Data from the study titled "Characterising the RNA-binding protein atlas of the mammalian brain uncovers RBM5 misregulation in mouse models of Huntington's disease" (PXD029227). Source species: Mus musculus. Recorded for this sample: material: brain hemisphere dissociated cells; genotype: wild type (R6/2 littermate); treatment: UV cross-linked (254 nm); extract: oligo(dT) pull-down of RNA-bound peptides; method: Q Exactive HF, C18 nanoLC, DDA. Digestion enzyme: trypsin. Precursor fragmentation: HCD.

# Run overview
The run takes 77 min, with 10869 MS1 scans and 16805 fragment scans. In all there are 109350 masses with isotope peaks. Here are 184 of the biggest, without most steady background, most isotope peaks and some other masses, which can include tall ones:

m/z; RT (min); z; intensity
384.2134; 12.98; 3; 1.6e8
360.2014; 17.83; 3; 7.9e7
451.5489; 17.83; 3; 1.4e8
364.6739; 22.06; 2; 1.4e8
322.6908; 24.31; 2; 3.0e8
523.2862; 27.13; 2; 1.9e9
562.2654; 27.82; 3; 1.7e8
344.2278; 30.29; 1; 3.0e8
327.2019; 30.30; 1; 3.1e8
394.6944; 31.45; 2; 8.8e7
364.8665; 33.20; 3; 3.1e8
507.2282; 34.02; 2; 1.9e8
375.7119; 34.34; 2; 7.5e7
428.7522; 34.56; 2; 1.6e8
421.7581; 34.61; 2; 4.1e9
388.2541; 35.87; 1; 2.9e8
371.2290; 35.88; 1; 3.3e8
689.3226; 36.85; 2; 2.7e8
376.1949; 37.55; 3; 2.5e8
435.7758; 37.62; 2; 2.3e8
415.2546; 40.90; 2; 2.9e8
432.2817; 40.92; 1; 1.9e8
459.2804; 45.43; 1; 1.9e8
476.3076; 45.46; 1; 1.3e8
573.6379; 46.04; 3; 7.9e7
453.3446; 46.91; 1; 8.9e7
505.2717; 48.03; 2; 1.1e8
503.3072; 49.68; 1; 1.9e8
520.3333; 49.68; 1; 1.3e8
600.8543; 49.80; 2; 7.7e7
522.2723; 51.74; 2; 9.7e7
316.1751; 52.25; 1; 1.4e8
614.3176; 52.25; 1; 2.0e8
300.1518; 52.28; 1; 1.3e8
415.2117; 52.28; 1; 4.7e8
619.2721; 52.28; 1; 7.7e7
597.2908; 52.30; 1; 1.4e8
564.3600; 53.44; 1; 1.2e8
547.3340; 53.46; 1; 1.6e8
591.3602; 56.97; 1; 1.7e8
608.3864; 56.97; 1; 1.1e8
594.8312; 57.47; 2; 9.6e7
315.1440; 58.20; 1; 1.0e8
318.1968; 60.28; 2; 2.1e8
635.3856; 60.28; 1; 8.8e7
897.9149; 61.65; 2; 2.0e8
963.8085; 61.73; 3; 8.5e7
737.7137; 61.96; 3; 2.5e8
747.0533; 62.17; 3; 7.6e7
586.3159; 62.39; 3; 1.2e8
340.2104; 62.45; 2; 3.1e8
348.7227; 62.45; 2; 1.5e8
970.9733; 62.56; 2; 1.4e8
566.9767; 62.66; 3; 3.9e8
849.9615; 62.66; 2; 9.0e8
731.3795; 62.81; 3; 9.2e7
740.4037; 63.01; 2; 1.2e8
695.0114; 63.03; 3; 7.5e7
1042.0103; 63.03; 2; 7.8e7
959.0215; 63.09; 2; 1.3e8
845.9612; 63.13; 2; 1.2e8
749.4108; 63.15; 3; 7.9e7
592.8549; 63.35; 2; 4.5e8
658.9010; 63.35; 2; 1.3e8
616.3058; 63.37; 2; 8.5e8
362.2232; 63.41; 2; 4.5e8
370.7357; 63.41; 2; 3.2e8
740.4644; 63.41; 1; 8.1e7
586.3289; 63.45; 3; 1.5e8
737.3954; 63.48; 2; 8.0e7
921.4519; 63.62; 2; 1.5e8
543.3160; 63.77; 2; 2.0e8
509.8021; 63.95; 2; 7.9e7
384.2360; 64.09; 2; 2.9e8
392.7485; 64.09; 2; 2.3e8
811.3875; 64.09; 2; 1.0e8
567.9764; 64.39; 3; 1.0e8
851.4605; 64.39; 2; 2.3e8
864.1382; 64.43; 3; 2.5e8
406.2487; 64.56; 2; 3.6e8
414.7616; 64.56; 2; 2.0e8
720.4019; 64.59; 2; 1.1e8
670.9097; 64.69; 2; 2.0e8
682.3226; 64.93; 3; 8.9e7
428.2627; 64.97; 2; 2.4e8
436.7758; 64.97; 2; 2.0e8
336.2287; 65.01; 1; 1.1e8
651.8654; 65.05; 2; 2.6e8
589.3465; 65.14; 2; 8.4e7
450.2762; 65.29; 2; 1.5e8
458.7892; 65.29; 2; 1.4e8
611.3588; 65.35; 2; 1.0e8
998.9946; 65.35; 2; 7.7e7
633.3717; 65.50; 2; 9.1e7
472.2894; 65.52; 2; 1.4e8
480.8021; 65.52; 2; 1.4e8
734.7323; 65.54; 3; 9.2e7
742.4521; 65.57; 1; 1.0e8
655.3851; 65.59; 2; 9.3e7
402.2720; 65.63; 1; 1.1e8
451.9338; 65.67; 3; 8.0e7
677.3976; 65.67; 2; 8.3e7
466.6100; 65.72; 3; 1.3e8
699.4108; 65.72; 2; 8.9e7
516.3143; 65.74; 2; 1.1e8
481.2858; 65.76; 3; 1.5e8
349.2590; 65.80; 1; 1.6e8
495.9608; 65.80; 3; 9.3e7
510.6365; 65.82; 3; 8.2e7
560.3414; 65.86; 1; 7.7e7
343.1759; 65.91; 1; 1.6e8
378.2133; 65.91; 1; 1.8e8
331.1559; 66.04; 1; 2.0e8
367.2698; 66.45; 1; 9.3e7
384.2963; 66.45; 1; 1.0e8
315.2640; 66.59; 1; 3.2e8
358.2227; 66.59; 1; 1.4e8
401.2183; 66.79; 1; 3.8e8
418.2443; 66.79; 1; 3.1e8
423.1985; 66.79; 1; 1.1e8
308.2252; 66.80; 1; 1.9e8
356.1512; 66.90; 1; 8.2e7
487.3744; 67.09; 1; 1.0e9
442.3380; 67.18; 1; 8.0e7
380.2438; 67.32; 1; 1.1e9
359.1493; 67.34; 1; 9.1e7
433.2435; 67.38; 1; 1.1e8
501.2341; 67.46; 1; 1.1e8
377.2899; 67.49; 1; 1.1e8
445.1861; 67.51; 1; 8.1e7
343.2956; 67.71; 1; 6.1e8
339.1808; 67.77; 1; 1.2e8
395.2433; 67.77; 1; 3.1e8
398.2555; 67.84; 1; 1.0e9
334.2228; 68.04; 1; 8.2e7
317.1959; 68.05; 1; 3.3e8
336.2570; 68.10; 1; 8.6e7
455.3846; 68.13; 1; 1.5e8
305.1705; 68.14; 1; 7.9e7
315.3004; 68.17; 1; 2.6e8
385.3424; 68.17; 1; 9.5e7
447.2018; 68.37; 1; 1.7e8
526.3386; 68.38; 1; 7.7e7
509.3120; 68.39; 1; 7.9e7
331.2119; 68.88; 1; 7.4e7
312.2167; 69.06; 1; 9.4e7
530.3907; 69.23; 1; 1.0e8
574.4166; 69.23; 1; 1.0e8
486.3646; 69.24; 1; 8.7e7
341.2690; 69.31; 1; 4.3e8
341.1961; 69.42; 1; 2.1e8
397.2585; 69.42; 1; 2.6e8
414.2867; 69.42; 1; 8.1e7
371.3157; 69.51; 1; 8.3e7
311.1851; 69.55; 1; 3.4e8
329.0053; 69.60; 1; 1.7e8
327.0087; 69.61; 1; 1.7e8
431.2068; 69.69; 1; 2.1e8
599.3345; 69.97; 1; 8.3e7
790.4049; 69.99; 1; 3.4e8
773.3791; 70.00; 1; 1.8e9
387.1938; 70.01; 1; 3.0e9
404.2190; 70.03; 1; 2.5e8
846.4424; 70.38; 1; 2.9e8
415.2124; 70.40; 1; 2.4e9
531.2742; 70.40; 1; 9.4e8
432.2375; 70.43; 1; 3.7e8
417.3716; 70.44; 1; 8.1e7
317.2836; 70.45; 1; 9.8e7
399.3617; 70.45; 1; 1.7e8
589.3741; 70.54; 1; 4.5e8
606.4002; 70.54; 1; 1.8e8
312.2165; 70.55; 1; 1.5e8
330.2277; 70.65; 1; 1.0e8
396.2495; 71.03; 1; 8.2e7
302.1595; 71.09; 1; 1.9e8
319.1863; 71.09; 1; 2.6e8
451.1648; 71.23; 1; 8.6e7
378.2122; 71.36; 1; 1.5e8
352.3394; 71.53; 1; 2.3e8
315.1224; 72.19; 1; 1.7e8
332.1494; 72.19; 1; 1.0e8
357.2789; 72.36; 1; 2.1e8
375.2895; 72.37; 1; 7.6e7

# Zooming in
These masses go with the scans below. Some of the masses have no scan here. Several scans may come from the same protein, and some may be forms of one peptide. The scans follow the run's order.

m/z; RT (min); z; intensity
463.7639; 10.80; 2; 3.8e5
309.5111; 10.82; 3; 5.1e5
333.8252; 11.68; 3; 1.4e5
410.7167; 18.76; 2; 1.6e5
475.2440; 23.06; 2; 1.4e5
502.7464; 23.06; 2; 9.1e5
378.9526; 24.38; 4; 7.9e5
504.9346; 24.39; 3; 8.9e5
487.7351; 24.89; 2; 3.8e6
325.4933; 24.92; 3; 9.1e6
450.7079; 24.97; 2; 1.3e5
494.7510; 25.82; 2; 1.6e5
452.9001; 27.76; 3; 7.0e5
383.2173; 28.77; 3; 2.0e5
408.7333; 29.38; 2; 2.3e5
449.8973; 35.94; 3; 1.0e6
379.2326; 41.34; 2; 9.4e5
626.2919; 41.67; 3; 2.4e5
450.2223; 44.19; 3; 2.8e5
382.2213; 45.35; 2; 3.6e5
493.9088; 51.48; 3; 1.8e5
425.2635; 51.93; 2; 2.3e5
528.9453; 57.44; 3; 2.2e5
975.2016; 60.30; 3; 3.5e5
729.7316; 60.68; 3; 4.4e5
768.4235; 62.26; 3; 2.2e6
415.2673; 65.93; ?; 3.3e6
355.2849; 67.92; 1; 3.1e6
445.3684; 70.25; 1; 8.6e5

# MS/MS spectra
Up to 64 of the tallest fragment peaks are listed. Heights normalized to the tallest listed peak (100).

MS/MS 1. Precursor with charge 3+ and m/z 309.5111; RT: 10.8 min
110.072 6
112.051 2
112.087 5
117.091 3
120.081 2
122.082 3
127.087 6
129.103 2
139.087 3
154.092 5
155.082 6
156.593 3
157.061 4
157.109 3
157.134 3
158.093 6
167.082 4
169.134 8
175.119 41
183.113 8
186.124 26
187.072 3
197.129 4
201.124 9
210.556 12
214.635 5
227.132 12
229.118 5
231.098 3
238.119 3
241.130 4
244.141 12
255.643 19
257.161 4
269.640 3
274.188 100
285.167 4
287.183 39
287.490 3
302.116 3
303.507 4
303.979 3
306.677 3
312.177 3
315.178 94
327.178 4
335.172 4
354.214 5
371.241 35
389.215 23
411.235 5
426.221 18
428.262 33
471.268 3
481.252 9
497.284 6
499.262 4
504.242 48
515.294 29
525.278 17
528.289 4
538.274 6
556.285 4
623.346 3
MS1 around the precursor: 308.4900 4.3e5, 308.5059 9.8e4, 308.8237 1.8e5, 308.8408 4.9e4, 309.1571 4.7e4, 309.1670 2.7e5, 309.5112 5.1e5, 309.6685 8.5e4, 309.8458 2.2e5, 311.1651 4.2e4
Peak assignments: y1 (175.119), y2 (274.188), y3 (371.241), y3^2 (186.124), y4 (428.262), y4^2 (214.635), y5 (515.294), y6^2 (306.677), b2 (244.141), b3 (315.178), b3^2 (158.093), b5 (499.262), b6 (556.285), y1-H2O (157.109), y2-NH3 (257.161), y3-NH3 (354.214), y4-NH3 (411.235), y5-H2O (497.284), b5-H2O (481.252), b5-H2O^2 (241.130), b6-H2O (538.274), b6-H2O^2 (269.640), a3 (287.183), a5 (471.268), a6 (528.289), precursor-H2O^3 (303.507), internal-GP-CO (127.087), internal-GP (155.082), internal-PV-CO (169.134), internal-PV (197.129), imm. R-NH3 (112.087)
Match: RSAPSGPVR
Chance of being right: 99%
Protein: RNA-binding motif protein, X chromosome (Rbmx, Q9WV02)

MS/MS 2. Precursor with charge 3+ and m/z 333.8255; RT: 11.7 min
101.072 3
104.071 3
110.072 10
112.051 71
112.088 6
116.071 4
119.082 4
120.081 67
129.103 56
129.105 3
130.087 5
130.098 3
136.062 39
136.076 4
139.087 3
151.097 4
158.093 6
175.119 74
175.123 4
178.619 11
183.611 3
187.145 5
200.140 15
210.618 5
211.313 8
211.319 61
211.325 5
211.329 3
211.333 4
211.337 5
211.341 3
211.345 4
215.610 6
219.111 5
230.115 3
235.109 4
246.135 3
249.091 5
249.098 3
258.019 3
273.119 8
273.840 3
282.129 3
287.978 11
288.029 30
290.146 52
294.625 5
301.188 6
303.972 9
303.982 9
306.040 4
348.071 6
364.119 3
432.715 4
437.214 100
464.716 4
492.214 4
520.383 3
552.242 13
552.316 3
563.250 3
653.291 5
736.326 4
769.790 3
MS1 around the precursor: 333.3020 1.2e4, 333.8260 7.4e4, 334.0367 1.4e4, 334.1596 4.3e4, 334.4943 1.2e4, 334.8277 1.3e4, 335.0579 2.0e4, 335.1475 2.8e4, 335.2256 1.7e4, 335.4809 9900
Peak assignments: y1 (175.119), y2 (290.146), y3 (437.214), y3^2 (219.111), y4 (552.242), y5 (653.291), y7^2 (464.716), b2 (200.140), b5 (563.250), b5^2 (282.129), y1-NH3 (158.093), y2-NH3 (273.119), y6-CH4SO (736.326), y7-CH4SO^2 (432.715), b4-H2O^2 (215.610), internal-M[Oxidation]T (249.091), internal-M[Oxidation]TD (364.119), internal-KM[Oxidation]TD (492.214), imm. R-NH3 (112.088), imm. F (120.081)
Match: AKM[Oxidation]TDFDR
Chance of being right: 99%
Protein: Large ribosomal subunit protein eL14 (Rpl14, Q9CR57)

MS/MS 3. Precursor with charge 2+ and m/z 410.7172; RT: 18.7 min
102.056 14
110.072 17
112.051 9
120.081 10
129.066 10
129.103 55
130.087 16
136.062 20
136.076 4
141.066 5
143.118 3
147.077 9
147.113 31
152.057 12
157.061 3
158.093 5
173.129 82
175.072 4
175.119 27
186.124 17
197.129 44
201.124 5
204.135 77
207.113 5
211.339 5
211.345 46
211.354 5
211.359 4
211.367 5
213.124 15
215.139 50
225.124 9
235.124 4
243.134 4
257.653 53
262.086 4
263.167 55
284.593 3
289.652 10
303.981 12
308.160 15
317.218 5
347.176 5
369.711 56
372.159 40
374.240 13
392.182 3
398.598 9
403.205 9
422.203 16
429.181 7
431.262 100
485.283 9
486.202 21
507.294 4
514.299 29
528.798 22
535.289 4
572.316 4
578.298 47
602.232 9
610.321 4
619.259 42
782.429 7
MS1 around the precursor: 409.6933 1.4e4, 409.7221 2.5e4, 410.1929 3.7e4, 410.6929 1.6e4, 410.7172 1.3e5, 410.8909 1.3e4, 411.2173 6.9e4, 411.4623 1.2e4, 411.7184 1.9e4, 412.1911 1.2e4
Peak assignments: y1 (147.113), y2 (204.135), y3 (317.218), y4 (374.240), y5 (431.262), y6 (578.298), y6^2 (289.652), b2 (243.134), y1-H2O (129.103), y1-NH3 (130.087), y2-H2O (186.124), y6-CH4SO (514.299), y6-CH4SO^2 (257.653), b2-H2O (225.124), b3-H2O (372.159), b4-H2O (429.181), b5-H2O (486.202), b7-CH4SO (610.321), a1 (102.056), a2 (215.139), internal-M[Oxidation]GG (262.086)
Match: ELM[Oxidation]GGIGK
Chance of being right: 99%
Protein: Reactive oxygen species modulator 1 (Romo1, P60603)

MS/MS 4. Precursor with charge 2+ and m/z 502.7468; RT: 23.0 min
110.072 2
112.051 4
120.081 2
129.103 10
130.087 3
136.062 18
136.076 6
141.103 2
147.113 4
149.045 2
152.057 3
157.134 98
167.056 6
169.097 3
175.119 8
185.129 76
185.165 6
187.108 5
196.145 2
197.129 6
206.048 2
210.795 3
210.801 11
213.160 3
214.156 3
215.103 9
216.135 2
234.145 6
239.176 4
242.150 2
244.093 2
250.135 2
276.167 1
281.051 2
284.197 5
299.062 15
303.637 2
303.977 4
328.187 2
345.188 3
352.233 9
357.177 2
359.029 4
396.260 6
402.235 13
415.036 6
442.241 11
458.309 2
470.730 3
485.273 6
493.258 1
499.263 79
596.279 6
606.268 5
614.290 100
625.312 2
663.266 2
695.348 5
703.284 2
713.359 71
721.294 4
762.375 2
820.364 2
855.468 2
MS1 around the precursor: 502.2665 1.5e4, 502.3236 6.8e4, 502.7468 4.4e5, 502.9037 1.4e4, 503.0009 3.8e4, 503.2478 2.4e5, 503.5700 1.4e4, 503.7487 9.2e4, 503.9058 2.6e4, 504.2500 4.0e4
Peak assignments: y1 (175.119), y2 (276.167), y5 (606.268), y5^2 (303.637), y6 (721.294), y7 (820.364), b2 (185.129), b3 (284.197), y6-H2O (703.284), a2 (157.134), internal-LVD (328.187)
Match: ALVDGP[Oxidation]C[Carbamidomethyl]TR
Chance of being right: 55%
Other candidates: another sequence or form (45%)
Protein: Large ribosomal subunit protein eL14 (Rpl14, Q9CR57), if the peptide is right

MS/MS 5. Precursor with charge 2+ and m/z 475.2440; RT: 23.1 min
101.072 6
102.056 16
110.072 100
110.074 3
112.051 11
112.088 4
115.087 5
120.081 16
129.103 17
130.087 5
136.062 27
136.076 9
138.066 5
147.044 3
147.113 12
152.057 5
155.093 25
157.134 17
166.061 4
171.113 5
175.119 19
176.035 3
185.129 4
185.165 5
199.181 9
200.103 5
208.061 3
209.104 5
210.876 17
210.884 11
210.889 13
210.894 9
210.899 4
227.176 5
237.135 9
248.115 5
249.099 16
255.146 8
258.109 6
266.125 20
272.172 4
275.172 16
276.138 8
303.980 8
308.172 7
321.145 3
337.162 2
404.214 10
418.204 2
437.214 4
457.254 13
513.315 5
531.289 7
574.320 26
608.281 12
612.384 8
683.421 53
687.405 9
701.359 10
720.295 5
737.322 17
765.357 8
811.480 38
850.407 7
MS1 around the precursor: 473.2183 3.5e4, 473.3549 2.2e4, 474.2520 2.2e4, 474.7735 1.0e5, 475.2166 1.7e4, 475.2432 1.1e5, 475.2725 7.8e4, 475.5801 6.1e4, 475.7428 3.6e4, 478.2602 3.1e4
Peak assignments: y1 (175.119), y3 (418.204), y4 (531.289), y6 (765.357), b2 (185.129), y6-CH4SO (701.359), a2 (157.134), imm. Q (101.072), imm. R-NH3 (112.088)
Match: ALSM[Oxidation]LQDR
Chance of being right: 90%
Protein: Nesprin-1 (Syne1, Q6ZWR6)

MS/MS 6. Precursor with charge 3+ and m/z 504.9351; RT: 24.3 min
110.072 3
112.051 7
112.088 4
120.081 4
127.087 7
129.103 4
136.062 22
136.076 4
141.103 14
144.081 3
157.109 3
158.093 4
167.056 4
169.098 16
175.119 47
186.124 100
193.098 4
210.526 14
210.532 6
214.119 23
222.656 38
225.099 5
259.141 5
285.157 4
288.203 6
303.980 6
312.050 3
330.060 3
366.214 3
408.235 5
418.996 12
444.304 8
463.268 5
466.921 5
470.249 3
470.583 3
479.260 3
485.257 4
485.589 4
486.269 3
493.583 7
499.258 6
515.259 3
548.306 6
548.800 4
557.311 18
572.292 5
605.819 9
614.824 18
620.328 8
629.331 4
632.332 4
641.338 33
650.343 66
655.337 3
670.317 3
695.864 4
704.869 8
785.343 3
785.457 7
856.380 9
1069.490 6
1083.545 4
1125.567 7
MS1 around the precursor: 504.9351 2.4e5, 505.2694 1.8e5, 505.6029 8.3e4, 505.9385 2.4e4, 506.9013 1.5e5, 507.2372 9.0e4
Peak assignments: y1 (175.119), y3 (444.304), y3^2 (222.656), y9^2 (557.311), y10^2 (614.824), y11^2 (650.343), y12^3 (466.921), b2 (214.119), b3 (285.157), b10 (1069.490), y1-H2O (157.109), y1-NH3 (158.093), y9-H2O^2 (548.306), y9-NH3^2 (548.800), y10-H2O^2 (605.819), y11-H2O^2 (641.338), a2 (186.124), precursor-NH3^3 (499.258), imm. R-NH3 (112.088)
Match: NVADATRPEDLRR
Chance of being right: 90%
Protein: Serine and arginine-rich splicing factor 12 (Srsf12, A3KG57)

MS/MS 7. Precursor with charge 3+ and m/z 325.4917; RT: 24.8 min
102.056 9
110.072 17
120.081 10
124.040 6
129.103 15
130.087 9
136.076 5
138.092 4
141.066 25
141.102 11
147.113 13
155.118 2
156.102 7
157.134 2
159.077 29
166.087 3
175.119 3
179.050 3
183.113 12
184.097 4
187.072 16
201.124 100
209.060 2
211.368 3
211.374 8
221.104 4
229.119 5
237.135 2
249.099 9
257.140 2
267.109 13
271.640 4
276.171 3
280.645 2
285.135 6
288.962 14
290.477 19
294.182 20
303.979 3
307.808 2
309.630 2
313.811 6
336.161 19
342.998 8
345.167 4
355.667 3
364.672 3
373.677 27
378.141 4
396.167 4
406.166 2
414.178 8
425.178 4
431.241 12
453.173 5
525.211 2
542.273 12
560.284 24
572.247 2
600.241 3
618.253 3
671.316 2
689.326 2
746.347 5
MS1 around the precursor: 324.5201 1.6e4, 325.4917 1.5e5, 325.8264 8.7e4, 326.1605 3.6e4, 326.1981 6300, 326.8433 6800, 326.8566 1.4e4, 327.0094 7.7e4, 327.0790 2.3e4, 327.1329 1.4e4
Peak assignments: y1 (147.113), y2 (294.182), y3 (431.241), y4 (560.284), y4^2 (280.645), y5 (689.326), y5^2 (345.167), y6 (746.347), y6^2 (373.677), b2 (229.119), y1-H2O (129.103), y1-NH3 (130.087), y2-H2O (276.171), y4-H2O (542.273), y4-H2O^2 (271.640), y5-H2O (671.316), y5-H2O^2 (336.161), y6-H2O^2 (364.672), a2 (201.124), internal-GE-CO (159.077), internal-GE (187.072), internal-EH-H2O (249.099), internal-HF-CO (257.140), internal-EH (267.109), internal-HF (285.135), internal-EHF-H2O (396.167), internal-EHF (414.178), internal-GEEH (453.173), imm. E (102.056), imm. H (110.072), imm. F (120.081)
Match: DLGEEHFK
Chance of being right: 99%
Protein: Albumin (ALB, P02769, Bos taurus), a common contaminant

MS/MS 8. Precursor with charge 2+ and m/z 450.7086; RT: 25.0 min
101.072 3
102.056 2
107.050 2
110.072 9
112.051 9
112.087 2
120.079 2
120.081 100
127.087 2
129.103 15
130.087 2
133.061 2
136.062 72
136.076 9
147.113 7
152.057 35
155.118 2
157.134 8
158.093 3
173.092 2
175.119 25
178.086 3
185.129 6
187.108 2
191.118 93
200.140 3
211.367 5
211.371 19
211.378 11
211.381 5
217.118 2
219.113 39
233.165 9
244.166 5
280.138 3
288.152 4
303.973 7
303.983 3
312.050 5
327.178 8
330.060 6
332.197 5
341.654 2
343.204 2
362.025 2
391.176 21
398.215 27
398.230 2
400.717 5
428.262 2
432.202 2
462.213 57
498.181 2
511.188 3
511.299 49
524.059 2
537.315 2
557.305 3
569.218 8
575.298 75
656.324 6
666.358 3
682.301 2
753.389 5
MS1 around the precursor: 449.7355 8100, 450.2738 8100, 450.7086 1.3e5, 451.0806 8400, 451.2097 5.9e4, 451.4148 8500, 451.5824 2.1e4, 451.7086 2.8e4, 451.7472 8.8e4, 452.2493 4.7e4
Peak assignments: y1 (175.119), y3 (498.181), y4 (569.218), y5 (682.301), y5^2 (341.654), b2 (219.113), b3 (332.197), y1-NH3 (158.093), a2 (191.118), imm. R-NH3 (112.087), imm. F (120.081)
Match: AFLAC[Carbamidomethyl]M[Dioxidation]R
Chance of being right: 30%
Other candidates: another sequence or form (70%)
Protein: Constitutive coactivator of PPAR-gamma-like protein 1 (FAM120A, Q6A0A9), if the peptide is right

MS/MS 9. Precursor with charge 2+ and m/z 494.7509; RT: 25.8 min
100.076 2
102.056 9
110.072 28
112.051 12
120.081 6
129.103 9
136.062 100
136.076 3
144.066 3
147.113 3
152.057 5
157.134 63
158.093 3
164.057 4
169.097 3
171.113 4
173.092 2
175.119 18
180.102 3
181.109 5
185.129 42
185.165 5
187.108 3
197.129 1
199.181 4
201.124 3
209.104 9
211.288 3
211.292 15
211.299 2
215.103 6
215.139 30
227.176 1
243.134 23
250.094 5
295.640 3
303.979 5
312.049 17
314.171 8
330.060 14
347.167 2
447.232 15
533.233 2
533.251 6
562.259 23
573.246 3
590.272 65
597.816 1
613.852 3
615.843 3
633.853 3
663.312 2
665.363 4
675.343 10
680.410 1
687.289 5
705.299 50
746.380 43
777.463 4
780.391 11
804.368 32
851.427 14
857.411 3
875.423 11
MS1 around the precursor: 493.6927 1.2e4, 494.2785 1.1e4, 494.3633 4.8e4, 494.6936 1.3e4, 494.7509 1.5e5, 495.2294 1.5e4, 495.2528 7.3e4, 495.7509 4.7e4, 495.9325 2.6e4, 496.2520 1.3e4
Peak assignments: y1 (175.119), y4 (533.251), y5 (590.272), y5^2 (295.640), y6 (705.299), y7 (804.368), b2 (185.129), y1-NH3 (158.093), y5-NH3 (573.246), y6-H2O (687.289), a2 (157.134)
Match: ALVDGPC[Carbamidomethyl]TR
Chance of being right: 99%
Protein: Large ribosomal subunit protein eL14 (Rpl14, Q9CR57)

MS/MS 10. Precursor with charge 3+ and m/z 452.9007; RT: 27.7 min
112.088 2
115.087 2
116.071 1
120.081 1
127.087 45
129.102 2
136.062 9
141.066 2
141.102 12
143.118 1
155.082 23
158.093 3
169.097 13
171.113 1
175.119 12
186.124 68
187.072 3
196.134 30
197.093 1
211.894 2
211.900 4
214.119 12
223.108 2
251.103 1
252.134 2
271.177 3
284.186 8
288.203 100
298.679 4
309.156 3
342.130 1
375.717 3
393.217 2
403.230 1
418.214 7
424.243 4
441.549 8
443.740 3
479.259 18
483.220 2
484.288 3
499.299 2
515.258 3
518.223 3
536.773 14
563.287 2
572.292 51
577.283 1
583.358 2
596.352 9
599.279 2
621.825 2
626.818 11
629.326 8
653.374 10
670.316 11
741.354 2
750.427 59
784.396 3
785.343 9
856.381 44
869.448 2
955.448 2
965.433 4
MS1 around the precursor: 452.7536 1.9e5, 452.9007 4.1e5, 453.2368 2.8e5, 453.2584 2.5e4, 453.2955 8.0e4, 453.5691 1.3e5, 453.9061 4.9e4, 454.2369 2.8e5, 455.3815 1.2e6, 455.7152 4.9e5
Compared with scan 6, the neutral mass is about 156.10 Da lighter. The peaks in common include scan 6's b2 and y1. Moved by the same mass, divided by the ion's charge: scan 6's y3 to 288.203 (y2 here), y9^2 to 479.259 (y8^2 here), y10^2 to 536.773 (y9^2 here), y11^2 to 572.292 (y10^2 here).
Peak assignments: y1 (175.119), y2 (288.203), y3 (403.230), y5 (629.326), y6^2 (393.217), y7^2 (443.740), y8^2 (479.259), y9^2 (536.773), y10^2 (572.292), y11^2 (621.825), b2 (214.119), y1-NH3 (158.093), y2-NH3 (271.177), y7-NH3 (869.448), y10-H2O^2 (563.287), b2-NH3 (197.093), a2 (186.124), internal-VA-CO (143.118), internal-VA (171.113), internal-AD (187.072), internal-PED (342.130), imm. R-NH3 (112.088)
Match: NVADATRPEDLR
Chance of being right: 99%
Protein: Serine and arginine-rich splicing factor 12 (Srsf12, A3KG57)
Likely interfering peptide: GPPGPPGGLR/2 at m/z 452.75, with b2 (155.082), b3 (252.134), b4 (309.156), y5 (499.299), y6 (596.352), y7 (653.374), y8 (750.427)

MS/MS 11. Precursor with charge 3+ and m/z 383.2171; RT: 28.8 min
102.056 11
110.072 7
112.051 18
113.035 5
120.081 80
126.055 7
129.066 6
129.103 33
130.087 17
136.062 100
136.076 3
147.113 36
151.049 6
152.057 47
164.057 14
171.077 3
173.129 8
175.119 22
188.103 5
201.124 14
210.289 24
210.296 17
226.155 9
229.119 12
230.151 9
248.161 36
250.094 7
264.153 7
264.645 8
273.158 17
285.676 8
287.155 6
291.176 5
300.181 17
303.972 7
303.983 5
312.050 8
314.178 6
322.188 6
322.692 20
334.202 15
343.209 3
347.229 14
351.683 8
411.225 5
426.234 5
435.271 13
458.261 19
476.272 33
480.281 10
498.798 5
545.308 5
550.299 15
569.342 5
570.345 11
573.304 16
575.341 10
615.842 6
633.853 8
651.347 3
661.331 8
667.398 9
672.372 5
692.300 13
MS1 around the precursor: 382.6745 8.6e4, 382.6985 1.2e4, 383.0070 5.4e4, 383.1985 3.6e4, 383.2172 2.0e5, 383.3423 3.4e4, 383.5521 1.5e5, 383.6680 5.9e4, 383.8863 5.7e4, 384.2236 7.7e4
Peak assignments: y1 (147.113), y2 (248.161), y3 (347.229), y4 (476.272), y5 (575.341), b2 (226.155), b4 (426.234), b5 (573.304), b5^2 (287.155), b6 (672.372), y1-H2O (129.103), y1-NH3 (130.087), y2-H2O (230.151), y4-H2O (458.261), a5 (545.308), imm. E (102.056), imm. F (120.081)
Match: PKAEFVEVTK
Chance of being right: 99%
Protein: Albumin (ALB, P02769, Bos taurus), a common contaminant

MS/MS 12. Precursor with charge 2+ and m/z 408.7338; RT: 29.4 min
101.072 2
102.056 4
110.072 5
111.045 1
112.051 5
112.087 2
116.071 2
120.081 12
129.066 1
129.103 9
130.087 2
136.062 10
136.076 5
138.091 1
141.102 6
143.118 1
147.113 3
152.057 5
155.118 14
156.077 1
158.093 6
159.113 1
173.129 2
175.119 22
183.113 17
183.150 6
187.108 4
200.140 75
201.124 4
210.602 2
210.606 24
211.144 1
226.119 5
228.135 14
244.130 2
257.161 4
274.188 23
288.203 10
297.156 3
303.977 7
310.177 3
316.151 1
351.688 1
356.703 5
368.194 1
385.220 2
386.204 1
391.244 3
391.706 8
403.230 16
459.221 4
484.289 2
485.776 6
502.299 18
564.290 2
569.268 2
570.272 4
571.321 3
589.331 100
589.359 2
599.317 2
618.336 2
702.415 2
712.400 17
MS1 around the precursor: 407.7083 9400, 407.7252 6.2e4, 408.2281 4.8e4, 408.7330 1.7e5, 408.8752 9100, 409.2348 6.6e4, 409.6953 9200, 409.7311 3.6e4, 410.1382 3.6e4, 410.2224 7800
Peak assignments: y1 (175.119), y2 (274.188), y3 (403.230), y4 (502.299), y5 (589.331), y6 (702.415), b2 (228.135), y1-NH3 (158.093), y2-NH3 (257.161), y3-H2O (385.220), y3-NH3 (386.204), y4-H2O (484.289), y5-H2O (571.321), b3-H2O (297.156), a2 (200.140), internal-SV-CO (159.113), internal-LS-CO (173.129), internal-LS-H2O (183.113), internal-SV (187.108), internal-LS (201.124), internal-SVE (316.151), imm. E (102.056), imm. R-NH3 (112.087)
Match: NLSVEVR
Chance of being right: 99%
Protein: Nesprin-1 (Syne1, Q6ZWR6)

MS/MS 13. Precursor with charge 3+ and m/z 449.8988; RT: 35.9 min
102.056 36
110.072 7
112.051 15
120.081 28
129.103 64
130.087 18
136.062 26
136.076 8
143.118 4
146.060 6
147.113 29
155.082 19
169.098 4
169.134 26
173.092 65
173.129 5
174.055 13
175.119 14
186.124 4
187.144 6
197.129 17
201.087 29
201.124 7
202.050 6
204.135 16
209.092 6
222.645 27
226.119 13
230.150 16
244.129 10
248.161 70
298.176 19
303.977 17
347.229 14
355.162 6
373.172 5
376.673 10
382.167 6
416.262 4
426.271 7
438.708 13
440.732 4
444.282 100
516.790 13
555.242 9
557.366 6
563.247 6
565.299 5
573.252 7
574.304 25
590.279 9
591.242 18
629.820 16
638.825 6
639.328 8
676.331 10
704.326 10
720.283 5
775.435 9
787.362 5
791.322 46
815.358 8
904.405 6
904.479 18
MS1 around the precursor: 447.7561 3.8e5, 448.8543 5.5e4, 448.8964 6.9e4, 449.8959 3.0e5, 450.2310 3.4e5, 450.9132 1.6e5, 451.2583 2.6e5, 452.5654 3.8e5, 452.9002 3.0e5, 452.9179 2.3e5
Peak assignments: y1 (147.113), y2 (248.161), y3 (347.229), y4 (444.282), y4^2 (222.645), y5 (557.366), y6 (775.435), y7 (904.479), y8^2 (516.790), y9^2 (574.304), y10^2 (638.825), b2 (201.087), b5 (573.252), b6 (791.322), b7 (904.405), y1-H2O (129.103), y1-NH3 (130.087), y2-H2O (230.150), y4-H2O (426.271), y9-H2O^2 (565.299), y10-H2O^2 (629.820), b5-H2O (555.242), a2 (173.092), internal-PV-CO (169.134), internal-VT-CO (173.129), internal-PV (197.129), internal-VT (201.124), internal-DK (244.129), internal-PVT (298.176), internal-EDK-H2O (355.162), internal-EDK (373.172), internal-DKEW[Dioxidation] (591.242), imm. E (102.056), y10^2 13C (639.328)
Match: AEDKEW[Dioxidation]IPVTK
Chance of being right: 90%
Protein: Small ribosomal subunit protein uS5 (Rps2, P25444)

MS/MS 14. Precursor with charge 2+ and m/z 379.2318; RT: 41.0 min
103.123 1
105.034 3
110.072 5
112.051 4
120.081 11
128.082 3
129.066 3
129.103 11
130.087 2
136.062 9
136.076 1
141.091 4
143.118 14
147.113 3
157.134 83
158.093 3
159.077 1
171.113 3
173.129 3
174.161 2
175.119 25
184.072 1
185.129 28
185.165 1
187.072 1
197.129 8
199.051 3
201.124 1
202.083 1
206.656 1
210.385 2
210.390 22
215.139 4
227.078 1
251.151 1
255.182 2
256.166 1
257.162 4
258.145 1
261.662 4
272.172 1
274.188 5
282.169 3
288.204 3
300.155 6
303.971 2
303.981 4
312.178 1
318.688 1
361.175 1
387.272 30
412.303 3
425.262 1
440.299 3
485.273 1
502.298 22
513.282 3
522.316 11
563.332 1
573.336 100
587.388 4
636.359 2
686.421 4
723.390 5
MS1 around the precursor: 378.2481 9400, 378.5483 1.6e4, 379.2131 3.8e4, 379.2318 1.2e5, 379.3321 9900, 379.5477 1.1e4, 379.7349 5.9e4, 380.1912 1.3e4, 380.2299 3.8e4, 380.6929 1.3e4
Peak assignments: y1 (175.119), y2 (274.188), y3 (387.272), y4 (502.298), y5 (573.336), y6 (686.421), b2 (185.129), b3 (256.166), y1-NH3 (158.093), y2-NH3 (257.162), y4-NH3 (485.273), a2 (157.134), internal-AD-CO (159.077), internal-AD (187.072), internal-LAD (300.155)
Match: ALADLVR
Chance of being right: 99%
Protein: Coiled-coil domain-containing protein 177 (Ccdc177, Q3UHB8)

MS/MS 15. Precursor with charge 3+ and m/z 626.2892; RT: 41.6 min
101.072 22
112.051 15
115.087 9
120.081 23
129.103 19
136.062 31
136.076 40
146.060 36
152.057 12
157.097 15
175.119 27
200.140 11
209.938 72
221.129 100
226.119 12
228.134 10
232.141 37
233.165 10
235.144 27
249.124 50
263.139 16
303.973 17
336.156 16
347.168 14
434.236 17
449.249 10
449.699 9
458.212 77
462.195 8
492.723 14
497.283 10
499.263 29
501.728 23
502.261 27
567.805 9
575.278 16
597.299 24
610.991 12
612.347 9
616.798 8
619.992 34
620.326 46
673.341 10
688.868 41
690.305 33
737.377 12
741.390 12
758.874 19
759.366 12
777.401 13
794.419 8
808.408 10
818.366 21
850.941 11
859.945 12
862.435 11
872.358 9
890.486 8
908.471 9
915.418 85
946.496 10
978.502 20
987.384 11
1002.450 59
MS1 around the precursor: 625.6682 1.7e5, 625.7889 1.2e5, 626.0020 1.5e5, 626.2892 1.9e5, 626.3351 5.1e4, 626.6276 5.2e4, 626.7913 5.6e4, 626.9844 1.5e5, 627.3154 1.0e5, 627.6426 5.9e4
Peak assignments: y1 (175.119), y4 (434.236), y5 (597.299), y7 (872.358), y8 (987.384), b7 (777.401), b8 (890.486), b4-NH3^2 (235.144), imm. Y (136.076)
Match: KLLMM[Dioxidation]AGIDDC[Carbamidomethyl]YTSAR
Chance of being right: 20%
Other candidates: KLLM[Dioxidation]MAGIDDC[Carbamidomethyl]YTSAR (20%); another sequence or form (60%)
Positional isomers that this scan does not fully resolve.
Protein: Small ribosomal subunit protein uS5 (Rps2, P25444), if the peptide is right

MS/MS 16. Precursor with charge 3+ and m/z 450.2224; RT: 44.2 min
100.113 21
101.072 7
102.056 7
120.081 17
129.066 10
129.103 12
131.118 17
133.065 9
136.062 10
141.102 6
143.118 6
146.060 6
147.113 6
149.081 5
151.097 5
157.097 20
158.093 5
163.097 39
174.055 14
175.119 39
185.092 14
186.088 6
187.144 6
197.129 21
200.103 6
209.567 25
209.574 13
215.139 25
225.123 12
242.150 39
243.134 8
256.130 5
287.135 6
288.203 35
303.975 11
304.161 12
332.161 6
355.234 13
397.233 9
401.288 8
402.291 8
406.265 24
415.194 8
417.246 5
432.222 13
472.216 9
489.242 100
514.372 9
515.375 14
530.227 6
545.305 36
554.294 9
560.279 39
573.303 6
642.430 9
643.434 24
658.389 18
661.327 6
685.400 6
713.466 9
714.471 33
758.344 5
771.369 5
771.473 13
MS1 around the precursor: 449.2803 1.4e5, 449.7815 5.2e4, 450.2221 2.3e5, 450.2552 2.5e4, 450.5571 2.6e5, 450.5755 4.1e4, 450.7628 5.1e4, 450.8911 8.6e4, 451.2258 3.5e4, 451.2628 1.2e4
Peak assignments: y1 (175.119), y2 (304.161), y3 (432.222), y4 (489.242), y5 (560.279), y6 (661.327), b2 (242.150), b3 (355.234), b4 (573.303), y1-NH3 (158.093), y2-NH3 (287.135), y3-NH3 (415.194), y4-NH3 (472.216), y7-H2O (758.344), b2-NH3 (225.123), b6-H2O (771.369), a4 (545.305), imm. Q (101.072), imm. E (102.056)
Match: LQIW[Dioxidation]DTAGQER
Chance of being right: 65%
Other candidates: LQLW[Dioxidation]DTAGQER (25%); another sequence or form (10%)
The sequence fits with Ile and with Leu.
Protein: Ras-related protein Rab-6A (Rab6a, P35279) (or a close relative)

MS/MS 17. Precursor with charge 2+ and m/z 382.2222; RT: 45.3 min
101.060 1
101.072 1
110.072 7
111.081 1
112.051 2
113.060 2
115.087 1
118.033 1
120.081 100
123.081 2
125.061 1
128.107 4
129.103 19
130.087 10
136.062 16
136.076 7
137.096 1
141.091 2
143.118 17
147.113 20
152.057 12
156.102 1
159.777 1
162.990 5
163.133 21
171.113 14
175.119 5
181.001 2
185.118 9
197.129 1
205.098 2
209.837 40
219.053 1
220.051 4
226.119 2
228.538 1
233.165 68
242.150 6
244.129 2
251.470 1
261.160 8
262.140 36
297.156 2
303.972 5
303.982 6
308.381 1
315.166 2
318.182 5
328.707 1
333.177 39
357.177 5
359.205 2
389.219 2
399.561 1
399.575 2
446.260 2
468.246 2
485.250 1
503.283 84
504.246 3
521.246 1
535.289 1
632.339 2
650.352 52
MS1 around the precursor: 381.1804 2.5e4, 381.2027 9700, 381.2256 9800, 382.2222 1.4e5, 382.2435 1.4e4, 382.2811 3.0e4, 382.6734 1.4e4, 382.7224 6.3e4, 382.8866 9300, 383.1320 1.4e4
Peak assignments: y1 (147.113), y2 (262.140), y3 (333.177), y4 (446.260), y5 (503.283), y6 (650.352), b2 (261.160), b3 (318.182), y1-H2O (129.103), y1-NH3 (130.087), y2-H2O (244.129), y3-H2O (315.166), y6-H2O (632.339), a2 (233.165), internal-GI-CO (143.118), internal-GI (171.113), internal-FG (205.098), internal-GIA (242.150), internal-GIAD (357.177), internal-FGIA (389.219), imm. F (120.081)
Match: LFGIADK
Chance of being right: 99%
Protein: Histidine--tRNA ligase, mitochondrial (Hars2, Q99KK9)

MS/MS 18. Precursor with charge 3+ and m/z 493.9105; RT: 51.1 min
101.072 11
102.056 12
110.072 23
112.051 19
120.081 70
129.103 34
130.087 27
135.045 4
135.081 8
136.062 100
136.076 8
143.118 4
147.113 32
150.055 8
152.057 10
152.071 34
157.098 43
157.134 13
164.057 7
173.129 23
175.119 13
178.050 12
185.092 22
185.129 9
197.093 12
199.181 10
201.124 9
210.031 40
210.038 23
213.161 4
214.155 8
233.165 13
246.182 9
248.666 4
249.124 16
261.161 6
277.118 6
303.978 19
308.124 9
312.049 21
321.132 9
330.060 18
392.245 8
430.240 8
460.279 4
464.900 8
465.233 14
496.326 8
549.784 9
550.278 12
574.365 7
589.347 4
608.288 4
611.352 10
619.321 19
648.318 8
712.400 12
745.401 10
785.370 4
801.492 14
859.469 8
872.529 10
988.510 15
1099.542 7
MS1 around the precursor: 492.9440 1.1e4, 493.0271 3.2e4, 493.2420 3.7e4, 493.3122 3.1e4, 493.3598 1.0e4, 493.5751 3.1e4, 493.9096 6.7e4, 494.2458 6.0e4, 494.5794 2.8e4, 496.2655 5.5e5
Peak assignments: -
Match: unknown

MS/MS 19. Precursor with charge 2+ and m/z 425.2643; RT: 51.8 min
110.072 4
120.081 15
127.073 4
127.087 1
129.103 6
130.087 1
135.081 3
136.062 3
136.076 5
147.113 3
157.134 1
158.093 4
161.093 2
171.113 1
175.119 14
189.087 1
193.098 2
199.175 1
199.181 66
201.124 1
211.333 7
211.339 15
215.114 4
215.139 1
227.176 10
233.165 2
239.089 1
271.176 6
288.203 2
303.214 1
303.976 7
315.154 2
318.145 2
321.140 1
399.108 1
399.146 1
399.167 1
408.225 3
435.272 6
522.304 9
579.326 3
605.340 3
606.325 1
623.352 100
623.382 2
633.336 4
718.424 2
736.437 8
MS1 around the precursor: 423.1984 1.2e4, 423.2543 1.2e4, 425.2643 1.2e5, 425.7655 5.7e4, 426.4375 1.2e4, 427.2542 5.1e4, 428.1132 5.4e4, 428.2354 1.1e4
Peak assignments: y1 (175.119), y2 (288.203), y3 (435.272), y4 (522.304), y5 (623.352), y6 (736.437), b2 (227.176), y1-NH3 (158.093), y2-NH3 (271.176), y5-H2O (605.340), y5-NH3 (606.325), y6-H2O (718.424), a2 (199.181), internal-TS-CO (161.093), internal-TS (189.087), internal-IT (215.139), imm. F (120.081)
Match: LITSFIR
Chance of being right: 99%
Protein: Phosphatidylinositol 3,4,5-trisphosphate-dependent Rac exchanger 2 protein (Prex2, Q3LAC4)

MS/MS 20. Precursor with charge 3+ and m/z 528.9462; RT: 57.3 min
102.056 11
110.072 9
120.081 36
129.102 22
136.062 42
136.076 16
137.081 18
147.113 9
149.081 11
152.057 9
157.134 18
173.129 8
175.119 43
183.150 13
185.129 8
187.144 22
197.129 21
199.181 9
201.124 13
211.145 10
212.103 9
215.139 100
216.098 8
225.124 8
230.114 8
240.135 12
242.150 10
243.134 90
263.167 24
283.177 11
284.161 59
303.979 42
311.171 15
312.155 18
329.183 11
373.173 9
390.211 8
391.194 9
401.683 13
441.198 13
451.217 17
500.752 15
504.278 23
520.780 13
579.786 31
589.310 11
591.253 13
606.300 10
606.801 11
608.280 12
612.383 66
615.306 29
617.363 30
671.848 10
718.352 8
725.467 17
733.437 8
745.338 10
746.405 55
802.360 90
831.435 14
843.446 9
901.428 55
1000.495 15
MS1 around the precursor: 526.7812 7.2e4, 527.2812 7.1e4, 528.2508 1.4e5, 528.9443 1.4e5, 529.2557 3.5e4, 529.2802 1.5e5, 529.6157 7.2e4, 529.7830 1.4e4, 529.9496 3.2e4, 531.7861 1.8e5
Peak assignments: y1 (175.119), y4 (390.211), y5 (608.280), y6 (745.338), y6^2 (373.173), y7 (802.360), y7^2 (401.683), y8 (901.428), y8^2 (451.217), y9 (1000.495), y9^2 (500.752), y11^2 (579.786), y12^2 (615.306), y13^2 (671.848), b2 (243.134), y5-NH3 (591.253), y12-H2O^2 (606.300), b2-H2O (225.124), b11-H2O^2 (589.310), a2 (215.139), internal-IA-CO (157.134), internal-TV-CO (173.129), internal-IA (185.129), internal-TV (201.124), internal-AGT-H2O (212.103), internal-AGS (216.098), internal-AGT (230.114), internal-IAG (242.150), internal-AGTV (329.183), imm. E (102.056), imm. H (110.072), y12-H2O^2 13C (606.801)
Match: LEIAGTVVGHW[Dioxidation]AGSR
Chance of being right: 90%
Protein: Constitutive coactivator of PPAR-gamma-like protein 1 (FAM120A, Q6A0A9)

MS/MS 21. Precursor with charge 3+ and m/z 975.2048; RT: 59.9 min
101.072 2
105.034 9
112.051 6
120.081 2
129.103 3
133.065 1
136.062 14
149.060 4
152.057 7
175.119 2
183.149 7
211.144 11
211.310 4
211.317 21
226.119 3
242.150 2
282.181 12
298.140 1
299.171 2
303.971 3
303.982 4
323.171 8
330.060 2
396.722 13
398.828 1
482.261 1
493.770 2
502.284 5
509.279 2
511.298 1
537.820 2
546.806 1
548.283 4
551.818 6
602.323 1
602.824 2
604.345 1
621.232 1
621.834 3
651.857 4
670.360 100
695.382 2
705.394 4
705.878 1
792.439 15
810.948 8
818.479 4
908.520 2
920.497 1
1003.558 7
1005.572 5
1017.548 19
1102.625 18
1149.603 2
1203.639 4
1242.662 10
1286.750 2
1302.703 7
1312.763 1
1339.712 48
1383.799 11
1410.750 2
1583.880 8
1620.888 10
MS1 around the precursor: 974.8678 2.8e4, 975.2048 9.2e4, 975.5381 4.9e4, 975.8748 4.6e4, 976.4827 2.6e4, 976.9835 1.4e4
Peak assignments: y1 (175.119), y5 (511.298), y7 (695.382), y8 (792.439), y8^2 (396.722), y10 (920.497), y11 (1017.548), y11^2 (509.279), y13 (1242.662), y13^2 (621.834), y14 (1339.712), y14^2 (670.360), y15 (1410.750), y15^2 (705.878), y17 (1620.888), y17^2 (810.948), b3 (298.140), b12 (1203.639), b12^2 (602.323), b13 (1302.703), b13^2 (651.857), b16 (1583.880), internal-PL-CO (183.149), internal-PL (211.144), internal-PQ (226.119), internal-PLA (282.181), internal-LGQ (299.171), internal-PPQ (323.171), internal-PPQPGA (548.283), internal-PLAPPQ (604.345), imm. Q (101.072), b12^2 13C (602.824)
Match: EAPPPKEGVLGQVPLAPPQPGAPPSPAPAR as its M+1 isotope
Chance of being right: 90%
Protein: Protein PRRC2A (Prrc2a, Q7TSC1)

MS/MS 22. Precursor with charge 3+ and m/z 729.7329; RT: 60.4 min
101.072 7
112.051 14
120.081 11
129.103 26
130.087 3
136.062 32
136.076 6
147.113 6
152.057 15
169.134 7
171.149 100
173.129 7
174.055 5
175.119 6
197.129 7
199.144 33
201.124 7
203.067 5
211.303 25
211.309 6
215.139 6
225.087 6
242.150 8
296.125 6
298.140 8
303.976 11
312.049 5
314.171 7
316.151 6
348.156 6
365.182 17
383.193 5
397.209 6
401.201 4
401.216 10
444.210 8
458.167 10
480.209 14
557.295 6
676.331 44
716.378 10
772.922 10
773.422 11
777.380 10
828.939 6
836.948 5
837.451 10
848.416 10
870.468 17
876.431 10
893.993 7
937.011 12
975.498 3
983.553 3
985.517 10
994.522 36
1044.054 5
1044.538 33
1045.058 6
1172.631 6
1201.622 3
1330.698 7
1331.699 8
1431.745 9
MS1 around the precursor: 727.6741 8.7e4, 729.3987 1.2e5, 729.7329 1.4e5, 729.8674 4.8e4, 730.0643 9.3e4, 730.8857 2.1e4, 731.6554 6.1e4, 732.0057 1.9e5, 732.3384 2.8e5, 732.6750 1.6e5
Peak assignments: -
Match: not identified

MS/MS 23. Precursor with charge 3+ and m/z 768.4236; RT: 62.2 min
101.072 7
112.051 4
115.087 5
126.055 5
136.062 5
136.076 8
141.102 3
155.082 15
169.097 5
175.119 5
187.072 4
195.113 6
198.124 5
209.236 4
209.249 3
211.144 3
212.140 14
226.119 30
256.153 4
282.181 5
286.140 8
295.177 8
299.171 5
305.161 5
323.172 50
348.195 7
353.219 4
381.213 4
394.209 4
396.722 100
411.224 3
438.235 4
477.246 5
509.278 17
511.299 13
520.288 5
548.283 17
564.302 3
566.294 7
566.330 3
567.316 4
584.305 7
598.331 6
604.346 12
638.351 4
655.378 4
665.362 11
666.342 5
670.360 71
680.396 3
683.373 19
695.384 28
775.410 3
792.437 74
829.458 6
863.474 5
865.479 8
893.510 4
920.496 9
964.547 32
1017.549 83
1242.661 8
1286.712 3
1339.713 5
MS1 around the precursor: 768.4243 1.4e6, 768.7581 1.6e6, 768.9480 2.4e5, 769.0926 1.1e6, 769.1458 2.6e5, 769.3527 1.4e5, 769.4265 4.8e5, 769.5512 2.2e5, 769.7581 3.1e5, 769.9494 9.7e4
Peak assignments: y1 (175.119), y5 (511.299), y5^2 (256.153), y6 (598.331), y7 (695.384), y7^2 (348.195), y8 (792.437), y8^2 (396.722), y9 (863.474), y10 (920.496), y11 (1017.549), y11^2 (509.278), y13 (1242.661), y14 (1339.713), y14^2 (670.360), b2 (187.072), b3 (286.140), b6 (584.305), b7 (683.373), b9 (893.510), b10 (964.547), b13 (1286.712), y8-NH3 (775.410), y12-H2O^2 (564.302), b4-H2O (381.213), b5-H2O (438.235), b6-H2O (566.294), b7-H2O (665.362), b7-NH3 (666.342), a7 (655.378), internal-AP-CO (141.102), internal-PG (155.082), internal-AP (169.097), internal-PP (195.113), internal-PQ-CO (198.124), internal-PL (211.144), internal-PQ (226.119), internal-PLA (282.181), internal-LGQ (299.171), internal-PPQ (323.172), internal-APPQ (394.209), internal-PPQPG (477.246), internal-PPQPGA (548.283), internal-PLAPPQ (604.346), imm. Q (101.072)
Match: EGVLGQVPLAPPQPGAPPSPAPAR
Chance of being right: 99%
Protein: Protein PRRC2A (Prrc2a, Q7TSC1)

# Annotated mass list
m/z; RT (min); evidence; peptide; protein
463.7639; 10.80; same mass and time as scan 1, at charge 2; RSAPSGPVR; Rbmx
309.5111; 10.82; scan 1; RSAPSGPVR; Rbmx
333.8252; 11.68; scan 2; AKM[Oxidation]TDFDR; Rpl14
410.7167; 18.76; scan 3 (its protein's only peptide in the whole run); ELM[Oxidation]GGIGK; Romo1 (rests on one peptide)
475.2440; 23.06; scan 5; ALSM[Oxidation]LQDR; Syne1
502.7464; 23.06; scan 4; ALVDGP[Oxidation]C[Carbamidomethyl]TR (uncertain); Rpl14, if the peptide is right
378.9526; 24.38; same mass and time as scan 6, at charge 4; NVADATRPEDLRR; Srsf12
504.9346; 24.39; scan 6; NVADATRPEDLRR; Srsf12
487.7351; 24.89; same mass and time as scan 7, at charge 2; DLGEEHFK; ALB of Bos taurus, a contaminant
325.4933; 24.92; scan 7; DLGEEHFK; ALB of Bos taurus, a contaminant
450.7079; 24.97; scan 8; AFLAC[Carbamidomethyl]M[Dioxidation]R (only a guess); FAM120A, if the peptide is right
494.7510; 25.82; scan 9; ALVDGPC[Carbamidomethyl]TR; Rpl14
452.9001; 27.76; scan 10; NVADATRPEDLR; Srsf12
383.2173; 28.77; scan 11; PKAEFVEVTK; ALB of Bos taurus, a contaminant
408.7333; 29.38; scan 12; NLSVEVR; Syne1
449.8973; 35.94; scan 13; AEDKEW[Dioxidation]IPVTK; Rps2
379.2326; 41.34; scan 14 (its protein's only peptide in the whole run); ALADLVR; Ccdc177 (rests on one peptide)
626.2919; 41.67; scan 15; KLLMM[Dioxidation]AGIDDC[Carbamidomethyl]YTSAR (only a guess); Rps2, if the peptide is right
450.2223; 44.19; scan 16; LQIW[Dioxidation]DTAGQER (I or L uncertain); Rab6a (or a close relative)
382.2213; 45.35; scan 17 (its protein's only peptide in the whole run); LFGIADK; Hars2 (rests on one peptide)
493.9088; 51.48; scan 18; unassigned; -
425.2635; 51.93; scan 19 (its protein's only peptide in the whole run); LITSFIR; Prex2 (rests on one peptide)
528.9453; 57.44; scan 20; LEIAGTVVGHW[Dioxidation]AGSR; FAM120A
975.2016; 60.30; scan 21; EAPPPKEGVLGQVPLAPPQPGAPPSPAPAR as its M+1 isotope; Prrc2a
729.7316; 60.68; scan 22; unassigned; -
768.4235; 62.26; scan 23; EGVLGQVPLAPPQPGAPPSPAPAR; Prrc2a
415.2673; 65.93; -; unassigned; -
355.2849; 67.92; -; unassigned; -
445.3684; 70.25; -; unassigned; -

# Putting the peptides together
- Scans 2 and 9: 2 peptides of Large ribosomal subunit protein eL14 (Rpl14, Q9CR57). These scans cover residues 36-44 and 102-109 of its 217 residues. Scan 4 may belong here too.
- Scans 5 and 12: 2 peptides of Nesprin-1 (Syne1, Q6ZWR6). These scans cover residues 596-602 and 5273-5280 of its 8799 residues.
- Scans 6 and 10: 2 peptides of Serine and arginine-rich splicing factor 12 (Srsf12, A3KG57). These scans cover residues 16-28 of its 261 residues.
- Scans 7 and 11: 2 peptides of Albumin (ALB, P02769, Bos taurus), a common contaminant. These scans cover residues 37-44 and 247-256 of its 607 residues.
- Scans 21 and 23: 2 peptides of Protein PRRC2A (Prrc2a, Q7TSC1). These scans cover residues 1121-1150 of its 2158 residues.